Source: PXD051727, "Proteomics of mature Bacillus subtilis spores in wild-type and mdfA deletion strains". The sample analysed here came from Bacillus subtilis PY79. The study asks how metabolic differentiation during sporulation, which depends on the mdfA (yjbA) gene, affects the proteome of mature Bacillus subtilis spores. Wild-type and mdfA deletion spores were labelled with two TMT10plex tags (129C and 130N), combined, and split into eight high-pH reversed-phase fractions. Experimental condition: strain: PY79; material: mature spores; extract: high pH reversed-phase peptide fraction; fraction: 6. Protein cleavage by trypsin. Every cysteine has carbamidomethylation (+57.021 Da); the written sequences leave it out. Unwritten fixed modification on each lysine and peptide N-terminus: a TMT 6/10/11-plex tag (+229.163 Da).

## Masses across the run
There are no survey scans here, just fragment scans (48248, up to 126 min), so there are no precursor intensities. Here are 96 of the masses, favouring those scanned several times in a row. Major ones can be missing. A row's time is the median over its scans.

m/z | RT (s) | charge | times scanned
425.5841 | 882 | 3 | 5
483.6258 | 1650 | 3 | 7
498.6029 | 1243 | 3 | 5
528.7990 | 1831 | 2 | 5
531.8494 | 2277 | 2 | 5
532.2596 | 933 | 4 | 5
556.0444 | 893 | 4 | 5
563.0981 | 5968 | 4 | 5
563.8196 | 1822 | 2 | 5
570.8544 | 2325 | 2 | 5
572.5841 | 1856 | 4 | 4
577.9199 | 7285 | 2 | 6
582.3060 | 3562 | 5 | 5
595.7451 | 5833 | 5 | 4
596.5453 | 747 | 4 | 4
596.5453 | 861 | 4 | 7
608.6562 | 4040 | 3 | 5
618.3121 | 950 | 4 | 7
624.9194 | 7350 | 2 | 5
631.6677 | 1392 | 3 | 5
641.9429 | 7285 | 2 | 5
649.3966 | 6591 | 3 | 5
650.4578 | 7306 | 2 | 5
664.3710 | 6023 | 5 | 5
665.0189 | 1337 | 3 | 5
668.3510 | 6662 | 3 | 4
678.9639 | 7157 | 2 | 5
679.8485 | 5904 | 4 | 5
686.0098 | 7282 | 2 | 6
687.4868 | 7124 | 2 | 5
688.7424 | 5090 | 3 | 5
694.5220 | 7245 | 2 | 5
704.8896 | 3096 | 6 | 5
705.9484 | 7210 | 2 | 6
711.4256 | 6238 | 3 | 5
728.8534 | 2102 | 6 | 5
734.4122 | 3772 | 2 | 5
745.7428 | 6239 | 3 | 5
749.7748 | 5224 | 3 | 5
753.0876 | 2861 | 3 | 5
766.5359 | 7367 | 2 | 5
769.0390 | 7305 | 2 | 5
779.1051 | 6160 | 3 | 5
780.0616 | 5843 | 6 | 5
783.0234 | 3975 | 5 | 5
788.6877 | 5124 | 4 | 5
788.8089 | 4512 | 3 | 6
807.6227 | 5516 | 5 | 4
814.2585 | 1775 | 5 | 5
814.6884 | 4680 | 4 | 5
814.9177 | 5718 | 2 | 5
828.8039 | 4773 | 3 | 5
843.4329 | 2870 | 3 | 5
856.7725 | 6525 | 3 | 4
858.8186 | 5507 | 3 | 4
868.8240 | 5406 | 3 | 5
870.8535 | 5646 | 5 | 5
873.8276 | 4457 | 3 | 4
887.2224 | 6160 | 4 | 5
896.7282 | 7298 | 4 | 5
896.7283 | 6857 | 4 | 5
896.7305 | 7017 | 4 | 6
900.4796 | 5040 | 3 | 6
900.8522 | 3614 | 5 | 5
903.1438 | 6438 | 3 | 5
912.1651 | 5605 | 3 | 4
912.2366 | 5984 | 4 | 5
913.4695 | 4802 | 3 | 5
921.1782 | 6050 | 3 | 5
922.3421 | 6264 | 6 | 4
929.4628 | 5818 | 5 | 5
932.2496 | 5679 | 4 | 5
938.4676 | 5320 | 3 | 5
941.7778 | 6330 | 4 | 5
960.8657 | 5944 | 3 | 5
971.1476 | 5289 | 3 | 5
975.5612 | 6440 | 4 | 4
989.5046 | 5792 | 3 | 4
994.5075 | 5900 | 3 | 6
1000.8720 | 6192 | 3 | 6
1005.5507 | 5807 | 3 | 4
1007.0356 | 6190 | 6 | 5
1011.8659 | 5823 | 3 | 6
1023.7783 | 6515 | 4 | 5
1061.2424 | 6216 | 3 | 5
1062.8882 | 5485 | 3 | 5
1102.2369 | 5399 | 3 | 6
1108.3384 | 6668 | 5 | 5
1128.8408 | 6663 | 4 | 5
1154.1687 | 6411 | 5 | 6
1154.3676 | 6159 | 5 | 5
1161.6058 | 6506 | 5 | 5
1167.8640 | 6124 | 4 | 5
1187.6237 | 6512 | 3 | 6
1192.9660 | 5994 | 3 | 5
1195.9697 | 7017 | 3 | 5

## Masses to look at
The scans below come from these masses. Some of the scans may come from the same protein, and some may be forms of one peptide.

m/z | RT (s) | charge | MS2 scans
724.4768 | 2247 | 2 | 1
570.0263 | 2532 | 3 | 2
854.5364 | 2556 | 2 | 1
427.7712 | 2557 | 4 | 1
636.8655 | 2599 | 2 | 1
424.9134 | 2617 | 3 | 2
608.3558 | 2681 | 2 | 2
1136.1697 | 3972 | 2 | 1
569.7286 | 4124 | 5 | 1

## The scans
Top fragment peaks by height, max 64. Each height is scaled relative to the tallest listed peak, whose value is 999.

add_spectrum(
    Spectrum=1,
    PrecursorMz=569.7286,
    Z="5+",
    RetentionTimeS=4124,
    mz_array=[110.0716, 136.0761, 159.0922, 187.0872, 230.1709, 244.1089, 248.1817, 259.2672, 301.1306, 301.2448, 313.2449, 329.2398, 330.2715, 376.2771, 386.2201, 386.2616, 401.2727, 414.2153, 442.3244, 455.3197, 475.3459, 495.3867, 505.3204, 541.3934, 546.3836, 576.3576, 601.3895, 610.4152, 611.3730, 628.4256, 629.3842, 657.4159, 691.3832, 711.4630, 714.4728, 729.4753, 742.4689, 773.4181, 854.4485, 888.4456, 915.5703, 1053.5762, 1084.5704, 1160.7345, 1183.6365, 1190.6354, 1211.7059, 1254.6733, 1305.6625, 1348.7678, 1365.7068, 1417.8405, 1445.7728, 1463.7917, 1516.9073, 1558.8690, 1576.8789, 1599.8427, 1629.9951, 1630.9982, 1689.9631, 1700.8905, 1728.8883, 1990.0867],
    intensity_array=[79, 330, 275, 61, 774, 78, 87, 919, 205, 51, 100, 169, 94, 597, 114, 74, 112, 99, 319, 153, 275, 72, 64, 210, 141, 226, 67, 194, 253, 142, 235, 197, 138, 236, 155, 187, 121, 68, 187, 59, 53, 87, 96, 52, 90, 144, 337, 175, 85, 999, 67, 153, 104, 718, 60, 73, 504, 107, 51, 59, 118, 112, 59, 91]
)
Possible peptides: not identified

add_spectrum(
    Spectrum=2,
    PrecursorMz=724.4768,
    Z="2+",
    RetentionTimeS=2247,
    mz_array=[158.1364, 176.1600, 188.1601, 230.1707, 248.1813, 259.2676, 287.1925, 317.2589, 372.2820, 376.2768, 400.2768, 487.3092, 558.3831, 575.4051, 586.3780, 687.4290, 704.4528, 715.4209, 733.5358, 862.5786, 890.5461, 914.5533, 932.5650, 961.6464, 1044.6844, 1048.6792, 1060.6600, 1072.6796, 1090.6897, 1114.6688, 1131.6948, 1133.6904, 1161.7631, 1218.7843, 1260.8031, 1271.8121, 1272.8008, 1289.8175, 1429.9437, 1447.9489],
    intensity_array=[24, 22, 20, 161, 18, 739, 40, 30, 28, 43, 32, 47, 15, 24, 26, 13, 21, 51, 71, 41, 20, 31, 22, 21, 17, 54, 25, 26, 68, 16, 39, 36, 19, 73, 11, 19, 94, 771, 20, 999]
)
Possible peptides:
1. GLSVEKK (90%)
From: Large ribosomal subunit protein uL4 (rplD, P42921)
Explained peaks:
whole tag: 230.1707
b1: 287.1925
a2: 372.2820
y1: 376.2768
b2: 400.2768
b3: 487.3092
a4: 558.3831
b4: 586.3780
a5: 687.4290
b5: 715.4209
y2: 733.5358
y3: 862.5786
y4: 961.6464
a6: 1044.6844
y5: 1048.6792
b6: 1072.6796
y6: 1161.7631
p: 1447.9489

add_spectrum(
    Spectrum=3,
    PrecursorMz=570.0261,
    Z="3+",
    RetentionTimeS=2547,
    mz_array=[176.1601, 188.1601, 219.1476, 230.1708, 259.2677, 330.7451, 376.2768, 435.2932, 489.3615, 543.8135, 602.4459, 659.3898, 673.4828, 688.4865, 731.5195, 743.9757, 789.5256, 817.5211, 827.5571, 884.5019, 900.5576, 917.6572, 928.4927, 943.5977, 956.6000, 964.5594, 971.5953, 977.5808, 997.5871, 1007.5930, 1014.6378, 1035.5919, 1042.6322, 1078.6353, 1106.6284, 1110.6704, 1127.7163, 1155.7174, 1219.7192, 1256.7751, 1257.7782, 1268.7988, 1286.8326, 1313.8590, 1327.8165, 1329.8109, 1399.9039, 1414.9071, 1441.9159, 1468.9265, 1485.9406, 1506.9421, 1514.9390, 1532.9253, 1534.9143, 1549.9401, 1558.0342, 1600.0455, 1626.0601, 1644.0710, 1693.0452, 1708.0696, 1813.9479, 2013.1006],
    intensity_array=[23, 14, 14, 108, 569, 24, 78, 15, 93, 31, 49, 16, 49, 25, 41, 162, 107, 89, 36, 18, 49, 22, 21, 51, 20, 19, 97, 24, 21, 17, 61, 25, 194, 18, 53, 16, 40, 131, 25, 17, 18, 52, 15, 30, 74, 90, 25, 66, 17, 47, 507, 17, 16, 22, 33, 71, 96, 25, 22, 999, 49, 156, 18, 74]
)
Possible peptides:
1. TKEM[+15.9949]AAILK (90%)
From: Large ribosomal subunit protein uL4 (rplD, P42921)
Explained peaks:
whole tag: 230.1708
y1: 376.2768
y2: 489.3615
y3: 602.4459
y4: 673.4828
a3: 789.5256
b3: 817.5211
y6-CH4SO: 827.5571
b4-CH4SO: 900.5576
y7-CH4SO: 956.6000
b4: 964.5594
b5-CH4SO: 971.5953
a5: 1007.5930
b5: 1035.5919
b6-CH4SO: 1042.6322
a6: 1078.6353
b6: 1106.6284
b7-CH4SO: 1155.7174
b7: 1219.7192
b8-CH4SO: 1268.7988
y8-CH4SO: 1313.8590
p: 1708.0696

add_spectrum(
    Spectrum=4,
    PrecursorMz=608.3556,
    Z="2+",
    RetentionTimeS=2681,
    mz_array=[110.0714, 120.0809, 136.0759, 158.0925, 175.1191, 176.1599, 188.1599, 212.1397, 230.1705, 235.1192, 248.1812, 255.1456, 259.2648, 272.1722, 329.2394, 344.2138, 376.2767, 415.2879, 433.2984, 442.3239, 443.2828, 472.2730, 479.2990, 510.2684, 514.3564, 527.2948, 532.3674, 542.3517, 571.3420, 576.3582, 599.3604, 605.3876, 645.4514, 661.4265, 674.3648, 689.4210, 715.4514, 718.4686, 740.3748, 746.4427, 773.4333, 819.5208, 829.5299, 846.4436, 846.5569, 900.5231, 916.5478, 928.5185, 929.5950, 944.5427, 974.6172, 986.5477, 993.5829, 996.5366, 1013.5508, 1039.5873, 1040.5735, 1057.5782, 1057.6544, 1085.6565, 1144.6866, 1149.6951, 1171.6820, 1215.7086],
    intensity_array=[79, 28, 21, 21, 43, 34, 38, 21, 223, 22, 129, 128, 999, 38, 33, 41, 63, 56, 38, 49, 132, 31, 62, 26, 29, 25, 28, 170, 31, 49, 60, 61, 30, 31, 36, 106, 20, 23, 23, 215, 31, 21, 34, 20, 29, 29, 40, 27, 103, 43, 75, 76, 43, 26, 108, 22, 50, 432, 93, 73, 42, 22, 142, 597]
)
Possible peptides:
1. GGVVFGPTPR (99%)
From: Large ribosomal subunit protein uL4 (rplD, P42921)
Explained peaks:
Imm-F: 120.0809
y1-NH3: 158.0925
y1: 175.1191
whole tag: 230.1705
y2-NH3: 255.1456
y2: 272.1722
b2: 344.2138
a3: 415.2879
b3: 443.2828
y5-NH3: 510.2684
a4: 514.3564
y5: 527.2948
b4: 542.3517
a5: 661.4265
y6: 674.3648
b5: 689.4210
b6: 746.4427
y7: 773.4333
a8: 916.5478
b8: 944.5427
p: 1215.7086

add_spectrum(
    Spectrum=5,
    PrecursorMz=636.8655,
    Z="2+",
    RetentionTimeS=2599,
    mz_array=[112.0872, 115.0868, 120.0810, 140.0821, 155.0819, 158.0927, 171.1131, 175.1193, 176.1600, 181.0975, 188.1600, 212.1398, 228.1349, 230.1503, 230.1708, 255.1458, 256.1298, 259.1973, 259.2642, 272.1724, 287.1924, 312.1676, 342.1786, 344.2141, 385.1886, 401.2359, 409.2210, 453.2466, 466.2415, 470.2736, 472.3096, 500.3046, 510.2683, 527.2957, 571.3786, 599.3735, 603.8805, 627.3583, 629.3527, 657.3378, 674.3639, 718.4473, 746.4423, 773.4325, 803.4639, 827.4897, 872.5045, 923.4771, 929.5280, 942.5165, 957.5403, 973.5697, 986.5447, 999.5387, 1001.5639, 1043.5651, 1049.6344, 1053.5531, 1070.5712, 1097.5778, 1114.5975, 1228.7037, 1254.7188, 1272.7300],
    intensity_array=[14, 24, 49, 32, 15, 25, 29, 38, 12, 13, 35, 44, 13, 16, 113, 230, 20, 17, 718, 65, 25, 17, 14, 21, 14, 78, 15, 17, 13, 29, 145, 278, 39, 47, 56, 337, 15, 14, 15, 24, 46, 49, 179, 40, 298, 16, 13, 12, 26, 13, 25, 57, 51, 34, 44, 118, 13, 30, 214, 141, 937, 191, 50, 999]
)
Against scan 4, this peptide measures about 57.02 Da heavier. Shared peaks include scan 4's b2, y1, y2, y5, y6 and y7. Shifted by that mass: scan 4's b3 to 500.3046 (b4 here), b4 to 599.3735 (b5 here), b5 to 746.4423 (b6 here), b6 to 803.4639 (b7 here), b8 to 1001.5639 (b9 here).
Possible peptides:
1. GGGVVFGPTPR (99%)
From: Large ribosomal subunit protein uL4 (rplD, P42921)
Explained peaks:
Imm-R-NH3: 112.0872
Imm-F: 120.0810
y1-NH3: 158.0927
y1: 175.1193
whole tag: 230.1708
y2-NH3: 255.1458
internal GPT: 256.1298
a1: 259.1973
y2: 272.1724
b1: 287.1924
b2: 344.2141
b3: 401.2359
y4-NH3: 453.2466
y4: 470.2736
a4: 472.3096
b4: 500.3046
y5-NH3: 510.2683
y5: 527.2957
a5: 571.3786
b5: 599.3735
y6-NH3: 657.3378
y6: 674.3639
a6: 718.4473
b6: 746.4423
y7: 773.4325
b7: 803.4639
y8: 872.5045
y9: 929.5280
a9: 973.5697
y10: 986.5447
b9: 1001.5639
p: 1272.7300

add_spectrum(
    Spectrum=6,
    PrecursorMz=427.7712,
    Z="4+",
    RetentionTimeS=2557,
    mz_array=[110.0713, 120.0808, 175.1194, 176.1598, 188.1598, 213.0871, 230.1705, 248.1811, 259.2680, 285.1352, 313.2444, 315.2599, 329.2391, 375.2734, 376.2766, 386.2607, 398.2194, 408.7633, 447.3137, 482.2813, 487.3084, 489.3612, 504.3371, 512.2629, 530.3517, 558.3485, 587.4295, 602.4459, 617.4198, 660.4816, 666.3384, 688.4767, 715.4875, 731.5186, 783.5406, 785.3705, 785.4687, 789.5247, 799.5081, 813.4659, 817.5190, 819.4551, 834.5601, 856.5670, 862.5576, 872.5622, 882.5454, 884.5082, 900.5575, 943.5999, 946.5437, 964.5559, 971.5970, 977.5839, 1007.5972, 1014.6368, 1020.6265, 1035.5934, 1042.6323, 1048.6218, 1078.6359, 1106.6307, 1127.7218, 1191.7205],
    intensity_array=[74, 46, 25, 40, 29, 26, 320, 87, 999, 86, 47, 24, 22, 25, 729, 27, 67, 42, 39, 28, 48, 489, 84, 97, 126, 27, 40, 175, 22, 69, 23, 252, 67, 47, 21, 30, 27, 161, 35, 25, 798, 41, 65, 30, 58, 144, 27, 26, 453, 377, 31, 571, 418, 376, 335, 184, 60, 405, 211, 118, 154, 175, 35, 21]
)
Same neutral mass as scan 3, at another charge and at about the same time. Shared peaks include scan 3's b3, b4, b5, b6, y1, y2 and y3.
Possible peptides:
1. TKEM[+15.9949]AAILK (98%)
From: Large ribosomal subunit protein uL4 (rplD, P42921)
Explained peaks:
whole tag: 230.1705
y1: 376.2766
y2: 489.3612
y3: 602.4459
a2: 660.4816
b2: 688.4767
a3: 789.5247
b3-H2O: 799.5081
b3: 817.5190
b4-CH4SO: 900.5575
b4-H2O: 946.5437
b4: 964.5559
b5-CH4SO: 971.5970
a5: 1007.5972
b5: 1035.5934
b6-CH4SO: 1042.6323
a6: 1078.6359
b6: 1106.6307

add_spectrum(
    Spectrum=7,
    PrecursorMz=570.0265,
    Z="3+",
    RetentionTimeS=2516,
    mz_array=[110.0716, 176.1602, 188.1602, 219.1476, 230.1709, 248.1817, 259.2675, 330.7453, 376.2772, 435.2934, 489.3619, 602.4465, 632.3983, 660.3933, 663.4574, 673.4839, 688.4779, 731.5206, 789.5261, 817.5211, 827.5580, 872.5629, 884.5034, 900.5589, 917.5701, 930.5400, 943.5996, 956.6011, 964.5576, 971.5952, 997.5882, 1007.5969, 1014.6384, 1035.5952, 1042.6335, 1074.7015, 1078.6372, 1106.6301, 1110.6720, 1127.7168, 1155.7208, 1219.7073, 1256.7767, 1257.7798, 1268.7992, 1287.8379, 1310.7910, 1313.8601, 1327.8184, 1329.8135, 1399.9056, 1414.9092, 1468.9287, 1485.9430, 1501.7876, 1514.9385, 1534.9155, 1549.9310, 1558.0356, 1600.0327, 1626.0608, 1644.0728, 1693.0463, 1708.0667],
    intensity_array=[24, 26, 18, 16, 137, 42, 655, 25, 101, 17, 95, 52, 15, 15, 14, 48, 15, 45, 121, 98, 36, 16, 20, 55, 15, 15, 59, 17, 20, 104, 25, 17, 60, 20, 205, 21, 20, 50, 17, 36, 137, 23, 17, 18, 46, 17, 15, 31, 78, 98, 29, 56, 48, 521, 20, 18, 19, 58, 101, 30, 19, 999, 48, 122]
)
Same precursor as scan 3. Shared peaks include that scan's b4, b5, b6, b7, y1, y2, y3 and y4.
Possible peptides:
1. TKEM[+15.9949]AAILK (90%)
From: Large ribosomal subunit protein uL4 (rplD, P42921)
Explained peaks:
whole tag: 230.1709
y1: 376.2772
y2: 489.3619
y3: 602.4465
y4: 673.4839
b2: 688.4779
a3: 789.5261
b3: 817.5211
y6-CH4SO: 827.5580
b4-CH4SO: 900.5589
y7-CH4SO: 956.6011
b4: 964.5576
b5-CH4SO: 971.5952
a5: 1007.5969
b5: 1035.5952
b6-CH4SO: 1042.6335
a6: 1078.6372
b6: 1106.6301
b7-CH4SO: 1155.7208
b7: 1219.7073
b8-CH4SO: 1268.7992
y8-CH4SO: 1313.8601
p: 1708.0667

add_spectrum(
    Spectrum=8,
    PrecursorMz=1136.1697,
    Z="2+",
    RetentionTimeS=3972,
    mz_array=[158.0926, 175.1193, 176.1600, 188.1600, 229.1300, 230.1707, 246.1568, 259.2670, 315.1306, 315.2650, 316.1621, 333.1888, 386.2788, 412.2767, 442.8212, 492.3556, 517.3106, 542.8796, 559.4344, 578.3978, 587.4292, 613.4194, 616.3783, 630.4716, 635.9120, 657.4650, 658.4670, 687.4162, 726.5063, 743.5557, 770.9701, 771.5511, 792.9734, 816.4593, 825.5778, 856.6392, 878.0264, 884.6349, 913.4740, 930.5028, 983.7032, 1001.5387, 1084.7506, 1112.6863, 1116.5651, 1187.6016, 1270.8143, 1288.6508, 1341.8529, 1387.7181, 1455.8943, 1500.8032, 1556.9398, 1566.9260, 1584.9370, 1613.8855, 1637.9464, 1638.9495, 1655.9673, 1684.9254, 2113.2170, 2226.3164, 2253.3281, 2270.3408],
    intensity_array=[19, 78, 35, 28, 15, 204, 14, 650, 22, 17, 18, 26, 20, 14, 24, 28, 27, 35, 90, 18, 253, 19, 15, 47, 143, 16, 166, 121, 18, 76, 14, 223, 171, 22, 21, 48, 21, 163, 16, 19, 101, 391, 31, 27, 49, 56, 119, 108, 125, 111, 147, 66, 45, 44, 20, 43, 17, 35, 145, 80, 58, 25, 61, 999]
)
Possible peptides:
1. KALIVTADANEAVALSAR (90%)
From: Large ribosomal subunit protein uL4 (rplD, P42921)
Explained peaks:
y1-NH3: 158.0926
y1: 175.1193
y2-NH3: 229.1300
whole tag: 230.1707
y2: 246.1568
internal ANE: 315.1306
y3-NH3: 316.1621
y3: 333.1888
y5: 517.3106
a1: 559.4344
b1: 587.4292
y6: 616.3783
a2: 630.4716
b2: 658.4670
y7: 687.4162
a3: 743.5557
b3: 771.5511
b11²⁺: 792.9734
y8: 816.4593
a4: 856.6392
b13²⁺: 878.0264
b4: 884.6349
y9-NH3: 913.4740
y9: 930.5028
b5: 983.7032
y10: 1001.5387
b6: 1084.7506
y11: 1116.5651
y12: 1187.6016
b8: 1270.8143
y13: 1288.6508
b9: 1341.8529
y14: 1387.7181
b10: 1455.8943
y15: 1500.8032
a11: 1556.9398
b11-H2O: 1566.9260
b11: 1584.9370
y16: 1613.8855
b12-NH3: 1638.9495
b12: 1655.9673
y17: 1684.9254

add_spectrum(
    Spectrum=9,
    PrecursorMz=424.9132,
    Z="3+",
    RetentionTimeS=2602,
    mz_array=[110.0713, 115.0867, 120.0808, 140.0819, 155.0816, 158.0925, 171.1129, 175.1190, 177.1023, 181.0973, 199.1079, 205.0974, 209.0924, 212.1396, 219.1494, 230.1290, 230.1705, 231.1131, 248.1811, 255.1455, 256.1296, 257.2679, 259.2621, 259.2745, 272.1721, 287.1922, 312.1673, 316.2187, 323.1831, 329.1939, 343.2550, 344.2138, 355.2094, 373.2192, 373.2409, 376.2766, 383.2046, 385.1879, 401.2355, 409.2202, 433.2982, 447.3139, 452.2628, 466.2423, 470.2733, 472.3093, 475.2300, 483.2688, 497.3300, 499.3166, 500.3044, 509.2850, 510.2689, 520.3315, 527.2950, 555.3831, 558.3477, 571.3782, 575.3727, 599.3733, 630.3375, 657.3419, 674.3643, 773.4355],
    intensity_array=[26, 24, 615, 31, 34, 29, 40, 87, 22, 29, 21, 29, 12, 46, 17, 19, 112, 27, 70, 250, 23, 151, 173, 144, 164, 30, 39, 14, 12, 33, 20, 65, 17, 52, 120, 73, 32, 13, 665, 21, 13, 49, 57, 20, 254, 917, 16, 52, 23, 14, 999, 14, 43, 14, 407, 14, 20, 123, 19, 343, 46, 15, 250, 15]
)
The same neutral mass as scan 5, at another charge and at about the same time. Recurring here: that scan's b4, b5, y1, y2, y4, y5, y6 and y7.
Possible peptides:
1. GGGVVFGPTPR (99%)
From: Large ribosomal subunit protein uL4 (rplD, P42921)
Explained peaks:
Imm-F: 120.0808
internal GP: 155.0816
y1-NH3: 158.0925
internal PT-CO: 171.1129
y1: 175.1190
internal FG-CO: 177.1023
internal PT-H2O: 181.0973
internal PT: 199.1079
internal FG: 205.0974
whole tag: 230.1705
y2-NH3: 255.1455
internal GPT: 256.1296
y2: 272.1721
b1: 287.1922
a2: 316.2187
b2: 344.2138
y3-H2O: 355.2094
y3: 373.2192
a3: 373.2409
b3: 401.2355
y4-H2O: 452.2628
y4: 470.2733
a4: 472.3093
b4: 500.3044
y5-H2O: 509.2850
y5-NH3: 510.2689
y5: 527.2950
a5: 571.3782
b5: 599.3733
y6-NH3: 657.3419
y6: 674.3643
y7: 773.4355

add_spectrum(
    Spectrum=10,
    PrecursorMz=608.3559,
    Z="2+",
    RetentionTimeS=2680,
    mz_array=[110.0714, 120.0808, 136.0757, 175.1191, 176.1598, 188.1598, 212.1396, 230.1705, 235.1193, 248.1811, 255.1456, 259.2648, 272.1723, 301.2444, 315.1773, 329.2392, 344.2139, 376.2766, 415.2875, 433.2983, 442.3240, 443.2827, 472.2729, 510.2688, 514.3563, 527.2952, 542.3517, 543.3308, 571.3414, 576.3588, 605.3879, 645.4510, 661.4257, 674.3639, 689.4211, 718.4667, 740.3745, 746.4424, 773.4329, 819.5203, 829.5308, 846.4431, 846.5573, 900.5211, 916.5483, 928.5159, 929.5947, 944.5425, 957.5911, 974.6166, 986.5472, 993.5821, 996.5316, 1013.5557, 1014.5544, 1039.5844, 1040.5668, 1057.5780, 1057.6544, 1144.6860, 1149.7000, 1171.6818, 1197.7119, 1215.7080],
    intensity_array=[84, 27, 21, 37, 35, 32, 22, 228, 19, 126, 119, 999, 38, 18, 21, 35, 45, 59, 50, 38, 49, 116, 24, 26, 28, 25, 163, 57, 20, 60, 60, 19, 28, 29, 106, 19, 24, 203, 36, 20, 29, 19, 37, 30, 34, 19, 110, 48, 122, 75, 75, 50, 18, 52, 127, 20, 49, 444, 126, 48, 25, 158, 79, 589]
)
The same precursor as scan 4 and at about the same time. Shared peaks include that scan's b5, b6, b8, y1, y2, y5, y6 and y7.
Possible peptides:
1. GGVVFGPTPR (99%)
From: Large ribosomal subunit protein uL4 (rplD, P42921)
Explained peaks:
Imm-F: 120.0808
y1: 175.1191
whole tag: 230.1705
y2-NH3: 255.1456
y2: 272.1723
b2: 344.2139
a3: 415.2875
b3: 443.2827
y5-NH3: 510.2688
a4: 514.3563
y5: 527.2952
b4: 542.3517
a5: 661.4257
y6: 674.3639
b5: 689.4211
b6: 746.4424
y7: 773.4329
a8: 916.5483
b8: 944.5425
p: 1215.7080

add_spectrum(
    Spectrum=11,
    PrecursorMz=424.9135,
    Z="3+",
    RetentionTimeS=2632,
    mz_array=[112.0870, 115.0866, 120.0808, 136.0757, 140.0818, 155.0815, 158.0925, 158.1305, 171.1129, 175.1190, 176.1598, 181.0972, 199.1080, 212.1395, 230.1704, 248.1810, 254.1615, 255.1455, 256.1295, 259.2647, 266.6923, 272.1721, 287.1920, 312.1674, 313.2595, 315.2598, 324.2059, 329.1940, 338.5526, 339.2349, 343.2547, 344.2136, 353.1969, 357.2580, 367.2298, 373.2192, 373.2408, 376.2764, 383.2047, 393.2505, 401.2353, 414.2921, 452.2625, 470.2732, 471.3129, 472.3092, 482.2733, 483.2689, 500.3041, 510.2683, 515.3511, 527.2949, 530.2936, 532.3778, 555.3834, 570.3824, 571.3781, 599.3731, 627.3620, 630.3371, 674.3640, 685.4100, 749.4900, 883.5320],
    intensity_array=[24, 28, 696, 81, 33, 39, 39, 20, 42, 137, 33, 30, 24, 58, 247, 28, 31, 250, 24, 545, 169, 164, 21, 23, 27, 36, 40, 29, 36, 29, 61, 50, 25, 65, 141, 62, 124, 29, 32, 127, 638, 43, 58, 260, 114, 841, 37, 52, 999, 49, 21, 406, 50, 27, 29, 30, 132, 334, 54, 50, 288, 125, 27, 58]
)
The same precursor as scan 9. The peaks in common include that scan's b4, b5, y1, y2, y3, y4, y5 and y6.
Possible peptides:
1. GGGVVFGPTPR (99%)
From: Large ribosomal subunit protein uL4 (rplD, P42921)
Explained peaks:
Imm-R-NH3: 112.0870
Imm-F: 120.0808
internal GP: 155.0815
y1-NH3: 158.0925
internal PT-CO: 171.1129
y1: 175.1190
internal PT-H2O: 181.0972
internal PT: 199.1080
whole tag: 230.1704
y2-H2O: 254.1615
y2-NH3: 255.1455
internal GPT: 256.1295
y2: 272.1721
b1: 287.1920
b2: 344.2136
y3: 373.2192
a3: 373.2408
b3: 401.2353
y4-H2O: 452.2625
y4: 470.2732
a4: 472.3092
b4: 500.3041
y5-NH3: 510.2683
y5: 527.2949
a5: 571.3781
b5: 599.3731
y6: 674.3640

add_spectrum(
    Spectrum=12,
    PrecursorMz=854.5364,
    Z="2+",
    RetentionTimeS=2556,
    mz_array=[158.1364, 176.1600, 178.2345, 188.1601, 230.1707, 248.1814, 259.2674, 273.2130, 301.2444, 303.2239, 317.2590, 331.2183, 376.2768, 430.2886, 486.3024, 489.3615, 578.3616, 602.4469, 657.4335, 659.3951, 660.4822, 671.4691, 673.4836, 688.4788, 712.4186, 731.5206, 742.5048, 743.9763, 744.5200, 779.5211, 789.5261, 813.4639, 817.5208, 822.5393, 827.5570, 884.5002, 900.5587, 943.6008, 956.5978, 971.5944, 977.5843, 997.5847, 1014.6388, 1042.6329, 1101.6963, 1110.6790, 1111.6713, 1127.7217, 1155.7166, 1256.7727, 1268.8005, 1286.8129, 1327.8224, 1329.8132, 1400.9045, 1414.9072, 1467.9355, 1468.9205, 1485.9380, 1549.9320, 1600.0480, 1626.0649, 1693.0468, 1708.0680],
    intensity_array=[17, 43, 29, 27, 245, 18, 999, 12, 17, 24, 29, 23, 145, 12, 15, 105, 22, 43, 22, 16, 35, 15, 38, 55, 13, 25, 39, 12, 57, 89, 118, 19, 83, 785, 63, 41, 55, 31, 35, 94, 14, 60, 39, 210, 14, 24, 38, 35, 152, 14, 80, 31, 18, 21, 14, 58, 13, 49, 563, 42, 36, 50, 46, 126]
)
Same neutral mass as scan 7, at another charge. Shared peaks include scan 7's b2, b3, y1, y2, y3 and y4.
Possible peptides:
1. TKEM[+15.9949]AAILK (90%)
From: Large ribosomal subunit protein uL4 (rplD, P42921)
Explained peaks:
whole tag: 230.1707
a1: 303.2239
b1: 331.2183
y1: 376.2768
y2: 489.3615
y3: 602.4469
a2: 660.4822
y4: 673.4836
b2: 688.4788
y5: 744.5200
a3: 789.5261
b3: 817.5208
p-CH4SO²⁺: 822.5393
y6-CH4SO: 827.5570
b4-CH4SO: 900.5587
y7-CH4SO: 956.5978
b5-CH4SO: 971.5944
b6-CH4SO: 1042.6329
b7-CH4SO: 1155.7166
b8-CH4SO: 1268.8005
p: 1708.0680

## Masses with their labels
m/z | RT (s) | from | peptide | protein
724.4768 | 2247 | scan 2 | GLSVEKK | rplD
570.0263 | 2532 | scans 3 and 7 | TKEM[+15.9949]AAILK | rplD
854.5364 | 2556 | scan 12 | TKEM[+15.9949]AAILK | rplD
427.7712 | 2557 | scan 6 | TKEM[+15.9949]AAILK | rplD
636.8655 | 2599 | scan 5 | GGGVVFGPTPR | rplD
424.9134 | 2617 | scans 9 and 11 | GGGVVFGPTPR | rplD
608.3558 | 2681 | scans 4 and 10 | GGVVFGPTPR | rplD
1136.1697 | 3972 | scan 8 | KALIVTADANEAVALSAR | rplD
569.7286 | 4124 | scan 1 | unknown | -

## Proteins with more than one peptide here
- Scans 2, 3, 4, 5, 6, 7, 8, 9, 10, 11 and 12: 5 peptides of Large ribosomal subunit protein uL4 (rplD, P42921). These scans cover residues 85-95 and 136-168 of its 207 residues.